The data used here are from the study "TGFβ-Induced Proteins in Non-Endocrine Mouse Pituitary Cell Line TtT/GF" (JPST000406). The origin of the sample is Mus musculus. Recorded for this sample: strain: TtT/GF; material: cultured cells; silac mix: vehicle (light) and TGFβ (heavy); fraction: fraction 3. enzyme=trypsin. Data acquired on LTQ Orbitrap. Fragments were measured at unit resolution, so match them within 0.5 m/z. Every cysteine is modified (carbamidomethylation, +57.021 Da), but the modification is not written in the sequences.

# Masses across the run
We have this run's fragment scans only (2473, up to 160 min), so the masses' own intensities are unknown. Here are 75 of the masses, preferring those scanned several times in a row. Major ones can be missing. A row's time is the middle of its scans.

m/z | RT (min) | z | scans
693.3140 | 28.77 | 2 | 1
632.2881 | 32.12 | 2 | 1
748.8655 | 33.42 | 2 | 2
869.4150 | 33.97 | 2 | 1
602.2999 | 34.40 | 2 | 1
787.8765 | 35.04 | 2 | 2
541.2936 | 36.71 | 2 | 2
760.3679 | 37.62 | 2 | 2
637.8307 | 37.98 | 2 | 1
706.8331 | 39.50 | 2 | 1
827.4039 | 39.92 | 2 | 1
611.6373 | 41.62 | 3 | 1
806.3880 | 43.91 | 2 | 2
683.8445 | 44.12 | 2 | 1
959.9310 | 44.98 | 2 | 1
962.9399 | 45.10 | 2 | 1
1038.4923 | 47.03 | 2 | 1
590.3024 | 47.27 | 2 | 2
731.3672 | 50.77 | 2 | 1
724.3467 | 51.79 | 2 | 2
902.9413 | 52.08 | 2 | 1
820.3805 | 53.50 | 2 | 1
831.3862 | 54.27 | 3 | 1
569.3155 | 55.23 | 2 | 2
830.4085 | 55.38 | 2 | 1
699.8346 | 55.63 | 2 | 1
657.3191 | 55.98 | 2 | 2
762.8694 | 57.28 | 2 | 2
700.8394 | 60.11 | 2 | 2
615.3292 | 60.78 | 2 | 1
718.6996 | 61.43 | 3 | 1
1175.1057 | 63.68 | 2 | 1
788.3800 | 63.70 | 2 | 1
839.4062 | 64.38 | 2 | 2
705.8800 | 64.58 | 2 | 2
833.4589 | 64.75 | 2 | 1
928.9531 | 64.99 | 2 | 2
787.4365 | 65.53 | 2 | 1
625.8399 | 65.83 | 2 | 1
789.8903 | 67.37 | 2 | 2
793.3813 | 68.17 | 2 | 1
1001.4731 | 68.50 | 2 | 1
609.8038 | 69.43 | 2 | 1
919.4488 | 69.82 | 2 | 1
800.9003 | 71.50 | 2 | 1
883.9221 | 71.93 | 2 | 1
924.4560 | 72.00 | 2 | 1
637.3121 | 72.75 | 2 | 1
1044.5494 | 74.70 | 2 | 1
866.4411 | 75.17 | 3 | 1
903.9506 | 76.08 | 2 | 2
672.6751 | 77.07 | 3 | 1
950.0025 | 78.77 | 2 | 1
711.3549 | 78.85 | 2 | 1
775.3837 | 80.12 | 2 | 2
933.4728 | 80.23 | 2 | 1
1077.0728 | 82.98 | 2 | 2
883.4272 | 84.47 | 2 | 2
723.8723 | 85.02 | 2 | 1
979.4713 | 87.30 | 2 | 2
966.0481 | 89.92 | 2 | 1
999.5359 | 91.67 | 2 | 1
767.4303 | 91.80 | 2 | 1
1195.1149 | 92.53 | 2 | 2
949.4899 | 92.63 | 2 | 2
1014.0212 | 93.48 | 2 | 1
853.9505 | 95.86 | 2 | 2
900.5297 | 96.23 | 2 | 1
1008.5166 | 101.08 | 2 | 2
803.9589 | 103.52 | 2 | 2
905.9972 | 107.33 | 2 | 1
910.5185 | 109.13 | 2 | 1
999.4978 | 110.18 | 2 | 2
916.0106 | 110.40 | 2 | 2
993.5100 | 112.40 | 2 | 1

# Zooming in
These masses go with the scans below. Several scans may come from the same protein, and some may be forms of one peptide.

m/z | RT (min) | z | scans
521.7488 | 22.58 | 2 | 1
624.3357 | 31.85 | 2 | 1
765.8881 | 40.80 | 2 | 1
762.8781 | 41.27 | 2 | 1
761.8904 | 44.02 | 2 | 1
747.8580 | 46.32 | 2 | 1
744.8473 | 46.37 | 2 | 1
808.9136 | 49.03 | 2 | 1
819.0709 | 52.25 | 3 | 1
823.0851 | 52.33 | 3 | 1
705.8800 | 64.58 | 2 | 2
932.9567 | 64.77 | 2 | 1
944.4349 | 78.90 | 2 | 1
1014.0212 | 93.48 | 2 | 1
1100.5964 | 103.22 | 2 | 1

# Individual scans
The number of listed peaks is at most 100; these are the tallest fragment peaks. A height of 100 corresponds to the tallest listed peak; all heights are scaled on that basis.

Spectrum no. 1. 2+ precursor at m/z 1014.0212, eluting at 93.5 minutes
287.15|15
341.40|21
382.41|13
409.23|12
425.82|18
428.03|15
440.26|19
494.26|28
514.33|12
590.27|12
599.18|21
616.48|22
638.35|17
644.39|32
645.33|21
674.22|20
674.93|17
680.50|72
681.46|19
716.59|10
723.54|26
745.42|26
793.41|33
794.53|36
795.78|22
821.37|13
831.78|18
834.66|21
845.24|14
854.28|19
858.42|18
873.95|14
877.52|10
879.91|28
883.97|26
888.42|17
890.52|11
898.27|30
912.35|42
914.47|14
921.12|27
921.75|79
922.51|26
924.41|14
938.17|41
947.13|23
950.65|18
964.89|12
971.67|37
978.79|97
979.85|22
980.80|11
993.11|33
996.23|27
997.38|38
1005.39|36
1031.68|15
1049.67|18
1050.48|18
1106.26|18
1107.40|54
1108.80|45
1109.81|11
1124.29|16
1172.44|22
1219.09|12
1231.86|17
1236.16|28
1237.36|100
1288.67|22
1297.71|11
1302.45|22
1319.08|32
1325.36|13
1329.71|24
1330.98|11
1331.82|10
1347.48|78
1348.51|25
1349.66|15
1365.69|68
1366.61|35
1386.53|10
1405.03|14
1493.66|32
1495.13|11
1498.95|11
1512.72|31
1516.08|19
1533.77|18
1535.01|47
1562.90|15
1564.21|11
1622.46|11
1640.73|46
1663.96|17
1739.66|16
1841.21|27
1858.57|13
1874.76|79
Best hit: VSSIFQEEEGQIWELVK[Label:13C(6)] (99%)
Source protein: Nestin (Nes, Q6P5H2)
What each peak is:
| m/z | ion |
|---|---|
| 494.26 | y4+ |
| 644.39 | b6-H2O+ |
| 680.50 | y5+ |
| 681.46 | y5+ 13C |
| 793.41 | y6+ |
| 877.52 | y14++ |
| 921.75 | y7+ |
| 978.79 | y8+ |
| 979.85 | y8+ 13C |
| 1106.26 | b10+ |
| 1107.40 | y9+ |
| 1347.48 | b12+ |
| 1348.51 | b12+ 13C |
| 1365.69 | y11+ |
| 1366.61 | y11+ 13C |
| 1493.66 | y12+ |
| 1533.77 | b13+ |
| 1640.73 | y13+ |
| 1874.76 | b16+ |

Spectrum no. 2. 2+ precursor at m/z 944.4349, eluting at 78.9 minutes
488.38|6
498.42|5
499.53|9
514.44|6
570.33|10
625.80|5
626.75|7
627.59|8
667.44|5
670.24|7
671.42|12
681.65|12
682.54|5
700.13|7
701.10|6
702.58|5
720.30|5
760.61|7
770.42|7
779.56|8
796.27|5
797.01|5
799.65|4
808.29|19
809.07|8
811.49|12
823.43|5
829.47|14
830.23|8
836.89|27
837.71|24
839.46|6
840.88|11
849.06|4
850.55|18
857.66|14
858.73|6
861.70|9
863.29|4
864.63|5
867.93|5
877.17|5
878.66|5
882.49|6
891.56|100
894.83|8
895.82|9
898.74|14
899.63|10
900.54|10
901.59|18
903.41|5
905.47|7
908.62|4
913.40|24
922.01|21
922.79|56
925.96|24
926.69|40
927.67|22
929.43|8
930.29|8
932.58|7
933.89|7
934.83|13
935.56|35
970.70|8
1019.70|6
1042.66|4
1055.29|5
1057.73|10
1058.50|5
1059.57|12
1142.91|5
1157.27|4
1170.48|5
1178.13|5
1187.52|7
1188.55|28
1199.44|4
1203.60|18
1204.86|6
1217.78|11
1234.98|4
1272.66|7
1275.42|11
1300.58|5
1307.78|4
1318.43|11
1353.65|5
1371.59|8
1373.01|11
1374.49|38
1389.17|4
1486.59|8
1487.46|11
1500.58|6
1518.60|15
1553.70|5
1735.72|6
Best hit: TLWLWECDITAEGCK[Label:13C(6)] (99%)
Source protein: Ribonuclease inhibitor (Rnh1, Q91VI7)
What each peak is:
| m/z | ion |
|---|---|
| 514.44 | b4+ |
| 570.33 | y5+ |
| 671.42 | y6+ |
| 811.49 | b6-H2O+ |
| 829.47 | b6+ |
| 882.49 | y8-NH3+ |
| 935.56 | prec-H2O++ |
| 1059.57 | y9+ |
| 1170.48 | y10-H2O+ |
| 1188.55 | y10+ |
| 1217.78 | b9+ |
| 1300.58 | b10-H2O+ |
| 1318.43 | b10+ |
| 1371.59 | b11-H2O+ |
| 1374.49 | y11+ |
| 1487.46 | y12+ |
| 1500.58 | b12-H2O+ |
| 1518.60 | b12+ |
| 1735.72 | b14+ |

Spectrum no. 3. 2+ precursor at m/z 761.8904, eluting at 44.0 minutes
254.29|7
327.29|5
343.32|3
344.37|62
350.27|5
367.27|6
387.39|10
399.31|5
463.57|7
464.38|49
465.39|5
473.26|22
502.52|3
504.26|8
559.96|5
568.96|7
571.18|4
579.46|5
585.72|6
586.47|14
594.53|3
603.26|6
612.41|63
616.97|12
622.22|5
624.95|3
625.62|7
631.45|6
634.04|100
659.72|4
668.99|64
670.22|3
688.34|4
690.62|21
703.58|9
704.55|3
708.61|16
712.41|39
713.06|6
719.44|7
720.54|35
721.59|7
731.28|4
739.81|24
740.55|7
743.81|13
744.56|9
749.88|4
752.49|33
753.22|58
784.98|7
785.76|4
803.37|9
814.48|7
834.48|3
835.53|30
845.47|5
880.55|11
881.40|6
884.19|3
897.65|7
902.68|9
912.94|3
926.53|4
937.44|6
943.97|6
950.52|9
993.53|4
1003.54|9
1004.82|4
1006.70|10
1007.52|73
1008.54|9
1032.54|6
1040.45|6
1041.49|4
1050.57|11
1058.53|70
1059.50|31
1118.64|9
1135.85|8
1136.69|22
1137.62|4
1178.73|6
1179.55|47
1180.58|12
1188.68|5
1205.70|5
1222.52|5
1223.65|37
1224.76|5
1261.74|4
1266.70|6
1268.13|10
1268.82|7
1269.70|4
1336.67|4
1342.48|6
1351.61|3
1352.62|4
Best hit: VSISEGDDK[Label:13C(6)]IEYR[Label:13C(6)] (99%)
Source protein: rRNA 2'-O-methyltransferase fibrillarin (Fbl, P35550)
What each peak is:
| m/z | ion |
|---|---|
| 327.29 | y2-NH3+ |
| 344.37 | y2+ |
| 387.39 | b4+ |
| 473.26 | y3+ |
| 504.26 | y8++ |
| 586.47 | y4+ |
| 612.41 | y10++ |
| 668.99 | y11++ |
| 688.34 | b7+ |
| 703.58 | y12-H2O++ or y5-NH3+ |
| 712.41 | y12++ |
| 720.54 | y5+ |
| 721.59 | y5+ 13C |
| 753.22 | prec-H2O++ |
| 803.37 | b8+ |
| 835.53 | y6+ |
| 937.44 | b9+ |
| 950.52 | y7+ |
| 1007.52 | y8+ |
| 1008.54 | y8+ 13C |
| 1032.54 | b10-H2O+ |
| 1050.57 | b10+ |
| 1118.64 | y9-H2O+ |
| 1136.69 | y9+ |
| 1137.62 | y9+ 13C |
| 1179.55 | b11+ |
| 1180.58 | b11+ 13C |
| 1205.70 | y10-H2O+ |
| 1223.65 | y10+ |
| 1224.76 | y10+ 13C |
| 1336.67 | y11+ |

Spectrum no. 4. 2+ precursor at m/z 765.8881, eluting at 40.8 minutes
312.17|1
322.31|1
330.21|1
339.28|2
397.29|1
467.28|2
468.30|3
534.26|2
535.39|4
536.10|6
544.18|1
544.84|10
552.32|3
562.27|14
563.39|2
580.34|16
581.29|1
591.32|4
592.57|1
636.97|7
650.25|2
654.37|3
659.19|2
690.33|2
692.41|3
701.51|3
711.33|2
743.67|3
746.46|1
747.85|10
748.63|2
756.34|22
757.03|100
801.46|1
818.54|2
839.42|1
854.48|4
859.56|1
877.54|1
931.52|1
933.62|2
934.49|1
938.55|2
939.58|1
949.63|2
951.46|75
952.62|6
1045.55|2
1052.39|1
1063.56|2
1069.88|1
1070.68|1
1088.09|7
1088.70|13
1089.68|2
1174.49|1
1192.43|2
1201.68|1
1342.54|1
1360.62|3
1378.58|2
Best hit: EEAIHPSLGEESVK[Label:13C(6)] (99%)
Source protein: Nestin (Nes, Q6P5H2)
What each peak is:
| m/z | ion |
|---|---|
| 339.28 | y3+ |
| 468.30 | y4+ |
| 544.84 | y10++ |
| 552.32 | a5+ |
| 562.27 | b5-H2O+ |
| 563.39 | b5-H2O+ 13C |
| 580.34 | b5+ |
| 581.29 | b5+ 13C |
| 636.97 | y12++ |
| 654.37 | y6+ |
| 692.41 | y13-H2O++ |
| 701.51 | y13++ |
| 757.03 | prec-H2O++ |
| 854.48 | y8+ |
| 933.62 | y9-H2O+ |
| 951.46 | y9+ |
| 952.62 | y9+ 13C |
| 1045.55 | b10-H2O+ |
| 1063.56 | b10+ |
| 1088.70 | y10+ |
| 1089.68 | y10+ 13C |
| 1360.62 | b13-H2O+ |

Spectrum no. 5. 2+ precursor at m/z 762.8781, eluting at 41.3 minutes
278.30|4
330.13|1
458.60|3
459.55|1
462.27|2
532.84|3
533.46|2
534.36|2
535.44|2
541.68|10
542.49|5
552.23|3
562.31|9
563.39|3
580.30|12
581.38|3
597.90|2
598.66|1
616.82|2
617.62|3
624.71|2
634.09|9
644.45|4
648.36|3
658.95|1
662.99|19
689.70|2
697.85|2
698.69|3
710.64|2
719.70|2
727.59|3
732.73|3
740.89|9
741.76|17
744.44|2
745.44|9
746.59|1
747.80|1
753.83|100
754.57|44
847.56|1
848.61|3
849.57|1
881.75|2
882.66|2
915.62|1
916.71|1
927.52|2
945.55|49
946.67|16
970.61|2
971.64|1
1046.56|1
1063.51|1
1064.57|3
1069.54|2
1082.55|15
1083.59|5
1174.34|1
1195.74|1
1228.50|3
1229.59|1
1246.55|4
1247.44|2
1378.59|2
Against scan 4, the neutral mass is about 6.02 Da lighter. Recurring here: that scan's b5+. Moved by the same mass, divided by the ion's charge: scan 4's y6+ to 648.36, y8+ to 848.61, y9+ to 945.55, y10+ to 1082.55, y10++ to 541.68.
Best hit: EEAIHPSLGEESVK (99%)
Source protein: Nestin (Nes, Q6P5H2)
What each peak is:
| m/z | ion |
|---|---|
| 541.68 | y10++ |
| 552.23 | a5+ |
| 562.31 | b5-H2O+ |
| 563.39 | b5-H2O+ 13C |
| 580.30 | b5+ |
| 581.38 | b5+ 13C |
| 634.09 | y12++ |
| 648.36 | y6+ |
| 698.69 | y13++ |
| 744.44 | y7-NH3+ |
| 753.83 | prec-H2O++ |
| 848.61 | y8+ |
| 849.57 | y8+ 13C |
| 927.52 | y9-H2O+ |
| 945.55 | y9+ |
| 946.67 | y9+ 13C |
| 1064.57 | y10-H2O+ |
| 1082.55 | y10+ |
| 1083.59 | y10+ 13C |

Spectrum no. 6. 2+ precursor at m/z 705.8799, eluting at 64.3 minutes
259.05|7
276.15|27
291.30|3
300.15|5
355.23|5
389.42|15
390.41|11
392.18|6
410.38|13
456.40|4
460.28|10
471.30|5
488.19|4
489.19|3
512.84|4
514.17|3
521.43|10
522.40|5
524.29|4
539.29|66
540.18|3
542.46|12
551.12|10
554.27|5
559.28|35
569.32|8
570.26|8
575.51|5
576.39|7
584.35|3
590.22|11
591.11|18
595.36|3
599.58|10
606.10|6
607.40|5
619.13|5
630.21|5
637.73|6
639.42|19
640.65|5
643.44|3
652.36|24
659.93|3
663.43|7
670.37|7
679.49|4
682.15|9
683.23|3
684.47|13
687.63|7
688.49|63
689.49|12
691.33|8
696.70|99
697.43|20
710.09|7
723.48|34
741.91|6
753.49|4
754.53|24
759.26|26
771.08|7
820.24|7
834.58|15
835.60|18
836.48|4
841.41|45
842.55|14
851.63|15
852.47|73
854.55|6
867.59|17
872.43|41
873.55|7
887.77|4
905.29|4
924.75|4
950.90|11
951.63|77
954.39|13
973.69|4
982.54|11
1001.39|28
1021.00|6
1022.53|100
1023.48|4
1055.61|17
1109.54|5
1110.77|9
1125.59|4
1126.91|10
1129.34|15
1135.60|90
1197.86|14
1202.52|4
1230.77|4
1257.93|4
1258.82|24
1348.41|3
Best hit: FQLAVEALEQEK[Label:13C(6)] (99%)
Source protein: Nestin (Nes, Q6P5H2)
What each peak is:
| m/z | ion |
|---|---|
| 259.05 | b2-NH3+ |
| 276.15 | b2+ |
| 389.42 | b3+ |
| 392.18 | y3-H2O+ |
| 410.38 | y3+ |
| 460.28 | b4+ |
| 539.29 | y4+ |
| 540.18 | y4+ 13C |
| 542.46 | b5-NH3+ |
| 559.28 | b5+ |
| 652.36 | y5+ |
| 670.37 | b6-H2O+ |
| 688.49 | b6+ |
| 689.49 | b6+ 13C |
| 696.70 | prec-H2O++ |
| 723.48 | y6+ |
| 759.26 | b7+ |
| 852.47 | y7+ |
| 854.55 | b8-H2O+ |
| 872.43 | b8+ |
| 873.55 | b8+ 13C |
| 951.63 | y8+ |
| 1001.39 | b9+ |
| 1022.53 | y9+ |
| 1023.48 | y9+ 13C |
| 1135.60 | y10+ |
| 1258.82 | b11+ |

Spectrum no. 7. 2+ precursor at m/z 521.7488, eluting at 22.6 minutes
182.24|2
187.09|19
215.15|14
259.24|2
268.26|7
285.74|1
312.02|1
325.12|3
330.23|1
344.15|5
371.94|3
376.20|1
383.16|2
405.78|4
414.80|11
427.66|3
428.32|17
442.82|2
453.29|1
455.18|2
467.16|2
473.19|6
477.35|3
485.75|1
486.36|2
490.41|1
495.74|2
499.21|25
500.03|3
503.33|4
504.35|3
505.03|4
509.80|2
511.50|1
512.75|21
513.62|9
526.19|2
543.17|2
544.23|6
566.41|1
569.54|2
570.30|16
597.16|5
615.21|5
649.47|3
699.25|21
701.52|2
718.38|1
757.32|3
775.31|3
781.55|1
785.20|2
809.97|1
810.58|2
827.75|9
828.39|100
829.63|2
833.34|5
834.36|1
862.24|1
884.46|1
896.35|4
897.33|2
Best hit: TIEEAACSR[Label:13C(6)] (99%)
Source protein: Nestin (Nes, Q6P5H2)
What each peak is:
| m/z | ion |
|---|---|
| 187.09 | a2+ |
| 215.15 | b2+ |
| 268.26 | y2+ |
| 344.15 | b3+ |
| 414.80 | y7++ |
| 428.32 | y3+ |
| 473.19 | b4+ |
| 499.21 | y4+ |
| 500.03 | y4+ 13C |
| 512.75 | prec-H2O++ |
| 526.19 | b5-H2O+ |
| 544.23 | b5+ |
| 570.30 | y5+ |
| 615.21 | b6+ |
| 699.25 | y6+ |
| 757.32 | b7-H2O+ |
| 775.31 | b7+ |
| 828.39 | y7+ |

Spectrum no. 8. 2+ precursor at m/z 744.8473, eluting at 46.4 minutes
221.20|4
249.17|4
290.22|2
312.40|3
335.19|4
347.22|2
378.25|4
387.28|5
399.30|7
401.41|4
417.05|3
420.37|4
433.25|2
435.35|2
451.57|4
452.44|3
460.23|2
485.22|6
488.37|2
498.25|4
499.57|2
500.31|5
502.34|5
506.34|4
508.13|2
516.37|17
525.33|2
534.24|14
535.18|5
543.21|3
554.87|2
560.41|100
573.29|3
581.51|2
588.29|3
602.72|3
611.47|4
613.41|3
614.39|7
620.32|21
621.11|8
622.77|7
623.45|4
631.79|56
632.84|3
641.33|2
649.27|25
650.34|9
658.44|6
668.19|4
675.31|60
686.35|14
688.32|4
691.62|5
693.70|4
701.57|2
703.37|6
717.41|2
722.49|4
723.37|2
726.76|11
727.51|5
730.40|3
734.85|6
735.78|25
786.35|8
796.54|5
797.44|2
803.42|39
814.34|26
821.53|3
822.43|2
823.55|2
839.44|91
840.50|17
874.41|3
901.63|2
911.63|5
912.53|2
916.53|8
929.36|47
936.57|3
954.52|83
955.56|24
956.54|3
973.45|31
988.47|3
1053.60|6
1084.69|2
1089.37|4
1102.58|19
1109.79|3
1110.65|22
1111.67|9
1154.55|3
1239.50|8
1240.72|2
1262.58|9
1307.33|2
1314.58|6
Best hit: LLCEGLQDPQCR (99%)
Source protein: Ribonuclease inhibitor (Rnh1, Q91VI7)
What each peak is:
| m/z | ion |
|---|---|
| 335.19 | y2+ |
| 387.28 | b3+ |
| 498.25 | b4-H2O+ |
| 516.37 | b4+ |
| 560.41 | y4+ |
| 573.29 | b5+ |
| 631.79 | y10++ |
| 675.31 | y5+ |
| 686.35 | b6+ |
| 735.78 | prec-H2O++ |
| 786.35 | y6-NH3+ |
| 796.54 | b7-H2O+ |
| 803.42 | y6+ |
| 814.34 | b7+ |
| 911.63 | b8-H2O+ |
| 916.53 | y7+ |
| 929.36 | b8+ |
| 973.45 | y8+ |
| 1102.58 | y9+ |
| 1154.55 | b10+ |
| 1262.58 | y10+ |
| 1314.58 | b11+ |

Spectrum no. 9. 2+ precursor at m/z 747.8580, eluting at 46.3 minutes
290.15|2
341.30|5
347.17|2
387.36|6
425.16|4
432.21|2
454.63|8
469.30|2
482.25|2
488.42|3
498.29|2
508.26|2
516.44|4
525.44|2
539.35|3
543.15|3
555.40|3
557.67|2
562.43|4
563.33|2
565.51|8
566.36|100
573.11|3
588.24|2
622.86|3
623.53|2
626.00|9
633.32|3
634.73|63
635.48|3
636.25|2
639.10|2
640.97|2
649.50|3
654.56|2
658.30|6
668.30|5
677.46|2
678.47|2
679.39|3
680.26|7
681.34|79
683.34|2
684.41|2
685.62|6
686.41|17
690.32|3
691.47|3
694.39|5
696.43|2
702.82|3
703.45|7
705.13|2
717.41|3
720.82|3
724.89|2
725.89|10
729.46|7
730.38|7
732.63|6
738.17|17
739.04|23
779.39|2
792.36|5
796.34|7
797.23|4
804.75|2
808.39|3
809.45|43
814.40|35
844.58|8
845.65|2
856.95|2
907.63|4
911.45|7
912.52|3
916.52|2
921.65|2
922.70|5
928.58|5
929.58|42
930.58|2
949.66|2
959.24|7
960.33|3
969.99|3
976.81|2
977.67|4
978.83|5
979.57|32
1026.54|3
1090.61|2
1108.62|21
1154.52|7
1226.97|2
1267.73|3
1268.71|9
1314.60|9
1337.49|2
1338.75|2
Relative to scan 8, the neutral mass is about 6.02 Da heavier. Shared peaks include scan 8's b3+, b4+, b6+, b7+, b8+, b10+ and b11+. Shifted by that mass: scan 8's y2+ to 341.30, y4+ to 566.36, y5+ to 681.34, y6+ to 809.45, y8+ to 979.57.
Best hit: LLCEGLQDPQCR[Label:13C(6)] (99%)
Source protein: Ribonuclease inhibitor (Rnh1, Q91VI7)
What each peak is:
| m/z | ion |
|---|---|
| 341.30 | y2+ |
| 387.36 | b3+ |
| 469.30 | y3+ |
| 488.42 | a4+ |
| 498.29 | b4-H2O+ |
| 516.44 | b4+ |
| 555.40 | b5-H2O+ |
| 566.36 | y4+ |
| 626.00 | y10-H2O++ |
| 634.73 | y10++ |
| 681.34 | y5+ |
| 686.41 | b6+ |
| 739.04 | prec-H2O++ |
| 809.45 | y6+ |
| 814.40 | b7+ |
| 911.45 | b8-H2O+ |
| 929.58 | b8+ |
| 930.58 | b8+ 13C |
| 979.57 | y8+ |
| 1026.54 | b9+ |
| 1090.61 | y9-H2O+ |
| 1108.62 | y9+ |
| 1154.52 | b10+ |
| 1268.71 | y10+ |
| 1314.60 | b11+ |

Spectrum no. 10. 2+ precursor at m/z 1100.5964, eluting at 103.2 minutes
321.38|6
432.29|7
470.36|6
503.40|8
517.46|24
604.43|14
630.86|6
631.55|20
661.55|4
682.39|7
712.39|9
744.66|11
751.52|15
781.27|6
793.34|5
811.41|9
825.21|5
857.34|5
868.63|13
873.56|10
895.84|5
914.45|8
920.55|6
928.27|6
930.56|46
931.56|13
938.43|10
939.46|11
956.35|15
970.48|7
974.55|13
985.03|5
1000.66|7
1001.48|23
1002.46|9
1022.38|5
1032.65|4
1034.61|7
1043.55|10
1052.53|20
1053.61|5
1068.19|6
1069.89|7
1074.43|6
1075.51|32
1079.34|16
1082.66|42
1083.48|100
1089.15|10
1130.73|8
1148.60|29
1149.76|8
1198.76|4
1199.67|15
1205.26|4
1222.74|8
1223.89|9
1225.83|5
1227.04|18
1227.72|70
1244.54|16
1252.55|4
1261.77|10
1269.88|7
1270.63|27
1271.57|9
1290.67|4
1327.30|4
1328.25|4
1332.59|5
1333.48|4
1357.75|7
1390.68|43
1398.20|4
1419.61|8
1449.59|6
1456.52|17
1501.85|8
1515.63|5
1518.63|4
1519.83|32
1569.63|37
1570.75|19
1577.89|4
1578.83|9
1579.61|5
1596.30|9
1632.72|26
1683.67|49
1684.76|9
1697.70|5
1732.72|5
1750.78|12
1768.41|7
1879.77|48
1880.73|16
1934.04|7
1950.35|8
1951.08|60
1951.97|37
Best hit: GVPVAEEVSALFAGELNPVAPK[Label:13C(6)] (99%)
Source protein: AP-3 complex subunit delta-1 (Ap3d1, O54774)
What each peak is:
| m/z | ion |
|---|---|
| 321.38 | y3+ |
| 517.46 | y5+ |
| 631.55 | y12++ or y6+ |
| 682.39 | b7+ |
| 744.66 | y7+ |
| 781.27 | b8+ |
| 868.63 | b9+ |
| 873.56 | y8+ |
| 930.56 | y9+ |
| 931.56 | y9+ 13C |
| 939.46 | b10+ |
| 1001.48 | y10+ |
| 1002.46 | y10+ 13C |
| 1034.61 | b11-H2O+ |
| 1052.53 | b11+ |
| 1053.61 | b11+ 13C |
| 1130.73 | y11-H2O+ |
| 1148.60 | y11+ |
| 1149.76 | y11+ 13C |
| 1199.67 | b12+ |
| 1252.55 | b13-H2O+ |
| 1261.77 | y12+ |
| 1270.63 | b13+ |
| 1271.57 | b13+ 13C |
| 1332.59 | y13+ |
| 1333.48 | y13+ 13C |
| 1419.61 | y14+ |
| 1456.52 | b15+ |
| 1501.85 | y15-NH3+ |
| 1518.63 | y15+ |
| 1569.63 | b16+ |
| 1570.75 | b16+ 13C |
| 1683.67 | b17+ |
| 1684.76 | b17+ 13C |
| 1879.77 | b19+ |
| 1880.73 | b19+ 13C |
| 1934.04 | b20-NH3+ |
| 1951.08 | b20+ |
| 1951.97 | b20+ 13C |

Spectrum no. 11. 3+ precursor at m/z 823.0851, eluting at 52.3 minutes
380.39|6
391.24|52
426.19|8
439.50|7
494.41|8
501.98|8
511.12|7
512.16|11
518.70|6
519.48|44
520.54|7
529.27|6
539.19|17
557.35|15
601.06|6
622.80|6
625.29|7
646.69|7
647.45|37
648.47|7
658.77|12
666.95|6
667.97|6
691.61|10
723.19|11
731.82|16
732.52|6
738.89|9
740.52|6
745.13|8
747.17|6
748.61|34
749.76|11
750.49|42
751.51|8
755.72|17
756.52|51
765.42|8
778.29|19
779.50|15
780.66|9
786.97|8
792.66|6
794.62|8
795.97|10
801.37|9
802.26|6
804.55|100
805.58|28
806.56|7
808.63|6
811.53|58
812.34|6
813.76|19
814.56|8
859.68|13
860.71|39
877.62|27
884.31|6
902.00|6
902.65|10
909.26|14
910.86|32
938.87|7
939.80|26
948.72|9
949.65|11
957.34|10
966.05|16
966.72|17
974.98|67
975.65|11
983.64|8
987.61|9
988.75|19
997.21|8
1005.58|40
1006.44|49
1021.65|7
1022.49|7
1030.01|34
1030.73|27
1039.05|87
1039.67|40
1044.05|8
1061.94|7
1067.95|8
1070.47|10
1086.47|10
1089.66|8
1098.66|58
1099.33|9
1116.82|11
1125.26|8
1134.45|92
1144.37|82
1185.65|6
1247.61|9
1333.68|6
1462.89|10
Best hit: SLAGQDQEEQK[Label:13C(6)]LEQETQQPLR[Label:13C(6)] (99%)
Source protein: Nestin (Nes, Q6P5H2)
What each peak is:
| m/z | ion |
|---|---|
| 391.24 | y3+ |
| 519.48 | y4+ |
| 520.54 | y4+ 13C |
| 647.45 | y5+ |
| 648.47 | y5+ 13C |
| 691.61 | y11++ |
| 731.82 | b13++ |
| 748.61 | y6+ |
| 749.76 | y6+ 13C |
| 755.72 | y12++ |
| 756.52 | y19+++ |
| 795.97 | b14++ |
| 801.37 | a8+ |
| 860.71 | b15++ |
| 877.62 | y7+ |
| 910.86 | b16++ |
| 948.72 | y15++ |
| 966.05 | b17-H2O++ |
| 974.98 | b17++ |
| 987.61 | y8-H2O+ |
| 1005.58 | y8+ |
| 1006.44 | y16++ |
| 1030.01 | b18-H2O++ |
| 1039.05 | b18++ |
| 1070.47 | y17++ |
| 1086.47 | b10+ |
| 1098.66 | y18++ |
| 1125.26 | y19-H2O++ |
| 1134.45 | y9+ or y19++ |
| 1144.37 | b20++ |
| 1247.61 | y10+ |
| 1333.68 | b12+ |
| 1462.89 | b13+ |

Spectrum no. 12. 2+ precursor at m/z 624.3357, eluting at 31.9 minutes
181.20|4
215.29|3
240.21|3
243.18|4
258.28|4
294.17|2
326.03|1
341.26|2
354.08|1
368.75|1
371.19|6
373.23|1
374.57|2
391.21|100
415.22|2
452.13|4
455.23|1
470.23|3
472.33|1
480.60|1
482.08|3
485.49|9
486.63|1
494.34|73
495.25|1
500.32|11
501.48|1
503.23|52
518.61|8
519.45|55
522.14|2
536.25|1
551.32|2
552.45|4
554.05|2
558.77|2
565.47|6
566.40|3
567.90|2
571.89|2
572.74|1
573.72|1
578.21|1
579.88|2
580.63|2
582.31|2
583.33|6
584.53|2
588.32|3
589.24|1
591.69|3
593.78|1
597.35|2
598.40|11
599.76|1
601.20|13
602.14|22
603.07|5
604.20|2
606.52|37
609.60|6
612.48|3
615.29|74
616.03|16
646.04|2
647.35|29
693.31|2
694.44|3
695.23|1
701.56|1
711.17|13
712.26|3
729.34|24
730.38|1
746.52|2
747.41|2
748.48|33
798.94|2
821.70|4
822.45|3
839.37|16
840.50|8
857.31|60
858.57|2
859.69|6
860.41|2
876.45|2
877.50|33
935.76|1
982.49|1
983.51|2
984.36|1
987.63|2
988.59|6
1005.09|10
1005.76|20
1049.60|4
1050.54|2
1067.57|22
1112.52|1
Relative to scan 11, the neutral mass is about 1219.58 Da lighter. The peaks in common include that scan's y3+, y4+, y5+, y6+, y7+ and y8+. Shifted by that mass: that scan's b13+ to 243.18 (b2+ here).
Best hit: LEQETQQPLR[Label:13C(6)] (99%)
Source protein: Nestin (Nes, Q6P5H2)
What each peak is:
| m/z | ion |
|---|---|
| 181.20 | y1+ |
| 215.29 | a2+ |
| 243.18 | b2+ |
| 294.17 | y2+ |
| 371.19 | b3+ |
| 391.21 | y3+ |
| 494.34 | y8-H2O++ |
| 500.32 | b4+ |
| 501.48 | b4+ 13C |
| 503.23 | y8++ |
| 519.45 | y4+ |
| 567.90 | y9++ |
| 583.33 | b5-H2O+ |
| 584.53 | b5-H2O+ 13C |
| 601.20 | b5+ |
| 615.29 | prec-H2O++ |
| 647.35 | y5+ |
| 711.17 | b6-H2O+ |
| 729.34 | b6+ |
| 748.48 | y6+ |
| 839.37 | b7-H2O+ |
| 857.31 | b7+ |
| 877.50 | y7+ |
| 988.59 | y8-NH3+ |
| 1005.76 | y8+ |
| 1049.60 | b9-H2O+ |
| 1067.57 | b9+ |

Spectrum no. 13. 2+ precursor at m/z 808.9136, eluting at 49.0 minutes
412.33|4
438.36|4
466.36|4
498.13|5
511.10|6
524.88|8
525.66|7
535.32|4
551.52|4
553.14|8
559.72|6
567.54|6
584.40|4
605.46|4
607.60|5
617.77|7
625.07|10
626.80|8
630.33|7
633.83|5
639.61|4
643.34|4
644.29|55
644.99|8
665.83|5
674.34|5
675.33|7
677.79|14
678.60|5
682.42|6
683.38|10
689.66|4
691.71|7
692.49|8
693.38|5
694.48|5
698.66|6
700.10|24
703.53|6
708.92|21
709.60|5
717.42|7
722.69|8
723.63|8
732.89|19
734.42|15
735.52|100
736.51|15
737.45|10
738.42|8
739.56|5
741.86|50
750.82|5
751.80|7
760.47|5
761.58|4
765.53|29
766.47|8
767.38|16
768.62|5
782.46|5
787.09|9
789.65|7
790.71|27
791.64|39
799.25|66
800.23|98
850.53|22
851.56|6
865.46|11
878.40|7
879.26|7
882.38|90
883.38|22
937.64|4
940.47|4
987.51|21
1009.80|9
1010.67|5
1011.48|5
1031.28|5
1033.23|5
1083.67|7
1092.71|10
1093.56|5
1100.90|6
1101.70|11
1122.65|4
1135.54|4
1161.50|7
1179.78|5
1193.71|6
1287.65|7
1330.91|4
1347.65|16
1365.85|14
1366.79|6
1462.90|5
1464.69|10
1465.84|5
Best hit: SLEGENHDPLSSVVK[Label:13C(6)] (99%)
Source protein: Nestin (Nes, Q6P5H2)
What each peak is:
| m/z | ion |
|---|---|
| 438.36 | y4+ |
| 630.33 | b6+ |
| 644.29 | y12++ |
| 683.38 | b13++ |
| 700.10 | y13-H2O++ |
| 708.92 | y13++ |
| 717.42 | y7-H2O+ |
| 732.89 | b14++ |
| 735.52 | y7+ |
| 736.51 | y7+ 13C |
| 765.53 | y14++ |
| 767.38 | b7+ |
| 800.23 | prec-H2O++ |
| 850.53 | y8+ |
| 851.56 | y8+ 13C |
| 865.46 | b8-NH3+ |
| 882.38 | b8+ |
| 883.38 | b8+ 13C |
| 987.51 | y9+ |
| 1083.67 | y10-H2O+ |
| 1101.70 | y10+ |
| 1161.50 | b11-H2O+ |
| 1287.65 | y12+ |
| 1347.65 | b13-H2O+ |
| 1464.69 | b14+ |
| 1465.84 | b14+ 13C |

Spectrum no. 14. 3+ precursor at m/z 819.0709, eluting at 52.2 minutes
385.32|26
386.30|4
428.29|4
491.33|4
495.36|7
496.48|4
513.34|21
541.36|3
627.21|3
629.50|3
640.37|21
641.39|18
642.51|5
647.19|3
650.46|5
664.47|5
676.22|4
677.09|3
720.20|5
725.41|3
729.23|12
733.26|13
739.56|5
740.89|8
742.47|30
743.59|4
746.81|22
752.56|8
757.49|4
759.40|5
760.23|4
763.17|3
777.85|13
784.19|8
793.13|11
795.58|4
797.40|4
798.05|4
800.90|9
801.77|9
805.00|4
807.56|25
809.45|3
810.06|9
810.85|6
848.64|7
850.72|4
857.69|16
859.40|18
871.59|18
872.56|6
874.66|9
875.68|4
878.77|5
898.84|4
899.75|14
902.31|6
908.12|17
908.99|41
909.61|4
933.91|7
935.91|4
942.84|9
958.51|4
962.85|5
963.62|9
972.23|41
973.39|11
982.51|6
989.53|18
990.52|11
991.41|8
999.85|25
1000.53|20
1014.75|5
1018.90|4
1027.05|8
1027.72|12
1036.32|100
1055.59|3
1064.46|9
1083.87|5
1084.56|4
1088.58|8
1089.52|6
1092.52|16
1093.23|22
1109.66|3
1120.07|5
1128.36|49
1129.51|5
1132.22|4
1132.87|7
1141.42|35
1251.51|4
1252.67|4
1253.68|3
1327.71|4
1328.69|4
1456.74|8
Compared with scan 11, the neutral mass is about 12.04 Da lighter. Shifted by that mass, divided by the ion's charge: scan 11's y15++ to 942.84, y17++ to 1064.46, y18++ to 1092.52, y19+++ to 752.56.
Best hit: SLAGQDQEEQKLEQETQQPLR (99%)
Source protein: Nestin (Nes, Q6P5H2)
What each peak is:
| m/z | ion |
|---|---|
| 385.32 | y3+ |
| 386.30 | y3+ 13C |
| 495.36 | y4-H2O+ |
| 513.34 | y4+ |
| 641.39 | y5+ |
| 642.51 | y5+ 13C |
| 664.47 | b12++ |
| 725.41 | y6-NH3+ |
| 742.47 | y6+ |
| 743.59 | y6+ 13C |
| 752.56 | y19+++ |
| 793.13 | b14++ |
| 857.69 | b15++ |
| 871.59 | y7+ |
| 872.56 | y7+ 13C |
| 908.12 | b16++ |
| 942.84 | y15++ |
| 958.51 | b9+ |
| 972.23 | b17++ |
| 982.51 | y8-NH3+ |
| 999.85 | y16++ |
| 1027.05 | b18-H2O++ |
| 1036.32 | b18++ |
| 1064.46 | y17++ |
| 1092.52 | y18++ |
| 1128.36 | y19++ |
| 1141.42 | b20++ |
| 1327.71 | b12+ |
| 1328.69 | b12+ 13C |
| 1456.74 | b13+ |

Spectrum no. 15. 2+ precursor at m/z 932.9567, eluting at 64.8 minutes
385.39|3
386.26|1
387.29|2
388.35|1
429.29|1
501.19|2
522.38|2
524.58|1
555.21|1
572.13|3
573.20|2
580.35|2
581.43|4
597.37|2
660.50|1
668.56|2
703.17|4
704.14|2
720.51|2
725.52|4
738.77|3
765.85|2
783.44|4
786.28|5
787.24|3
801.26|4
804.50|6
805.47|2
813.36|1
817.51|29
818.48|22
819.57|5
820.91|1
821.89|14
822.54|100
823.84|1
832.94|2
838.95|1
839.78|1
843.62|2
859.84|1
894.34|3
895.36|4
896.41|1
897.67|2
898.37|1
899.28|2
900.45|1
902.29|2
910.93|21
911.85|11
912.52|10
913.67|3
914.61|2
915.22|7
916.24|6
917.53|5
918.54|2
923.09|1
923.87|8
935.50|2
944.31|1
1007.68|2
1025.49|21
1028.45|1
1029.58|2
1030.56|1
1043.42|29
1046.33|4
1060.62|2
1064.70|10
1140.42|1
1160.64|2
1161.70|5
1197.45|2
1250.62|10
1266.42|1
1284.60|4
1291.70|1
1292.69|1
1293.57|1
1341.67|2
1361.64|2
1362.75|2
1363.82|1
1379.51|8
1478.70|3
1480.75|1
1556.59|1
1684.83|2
Best hit: SLGEVEWELPGSGSQQR[Label:13C(6)] (99%)
Source protein: Nestin (Nes, Q6P5H2)
What each peak is:
| m/z | ion |
|---|---|
| 387.29 | b4+ |
| 581.43 | y5+ |
| 597.37 | b6-H2O+ |
| 725.52 | y7+ |
| 783.44 | b7-H2O+ |
| 801.26 | b7+ |
| 822.54 | y8+ |
| 832.94 | y15++ |
| 912.52 | b8-H2O+ |
| 913.67 | b8-H2O+ 13C |
| 917.53 | y9-H2O+ |
| 923.87 | prec-H2O++ |
| 1025.49 | b9-H2O+ |
| 1043.42 | b9+ |
| 1064.70 | y10+ |
| 1250.62 | y11+ |
| 1284.60 | b12+ |
| 1361.64 | y12-H2O+ |
| 1362.75 | y12-NH3+ |
| 1363.82 | y12-NH3+ 13C |
| 1379.51 | y12+ |
| 1478.70 | y13+ |
| 1684.83 | b16+ |

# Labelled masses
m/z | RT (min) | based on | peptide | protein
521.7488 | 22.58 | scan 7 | TIEEAACSR[Label:13C(6)] | Nes
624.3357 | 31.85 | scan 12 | LEQETQQPLR[Label:13C(6)] | Nes
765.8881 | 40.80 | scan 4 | EEAIHPSLGEESVK[Label:13C(6)] | Nes
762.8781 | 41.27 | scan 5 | EEAIHPSLGEESVK | Nes
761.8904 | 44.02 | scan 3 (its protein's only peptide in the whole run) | VSISEGDDK[Label:13C(6)]IEYR[Label:13C(6)] | Fbl (rests on one peptide)
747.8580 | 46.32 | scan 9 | LLCEGLQDPQCR[Label:13C(6)] | Rnh1
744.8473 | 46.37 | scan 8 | LLCEGLQDPQCR | Rnh1
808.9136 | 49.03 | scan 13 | SLEGENHDPLSSVVK[Label:13C(6)] | Nes
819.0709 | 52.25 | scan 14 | SLAGQDQEEQKLEQETQQPLR | Nes
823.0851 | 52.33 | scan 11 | SLAGQDQEEQK[Label:13C(6)]LEQETQQPLR[Label:13C(6)] | Nes
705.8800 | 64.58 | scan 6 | FQLAVEALEQEK[Label:13C(6)] | Nes
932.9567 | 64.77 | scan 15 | SLGEVEWELPGSGSQQR[Label:13C(6)] | Nes
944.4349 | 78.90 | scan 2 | TLWLWECDITAEGCK[Label:13C(6)] | Rnh1
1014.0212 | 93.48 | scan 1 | VSSIFQEEEGQIWELVK[Label:13C(6)] | Nes
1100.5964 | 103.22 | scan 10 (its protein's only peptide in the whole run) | GVPVAEEVSALFAGELNPVAPK[Label:13C(6)] | Ap3d1 (rests on one peptide)

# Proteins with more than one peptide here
- Scans 1, 4, 5, 6, 7, 11, 12, 13, 14 and 15: 8 peptides of Nestin (Nes, Q6P5H2). These scans cover residues 105-113, 261-272, 483-499, 977-991, 1032-1052, 1216-1232 and 1374-1387 of its 1864 residues.
- Scans 2, 8 and 9: 2 peptides of Ribonuclease inhibitor (Rnh1, Q91VI7). These scans cover residues 127-138 and 255-269 of its 456 residues.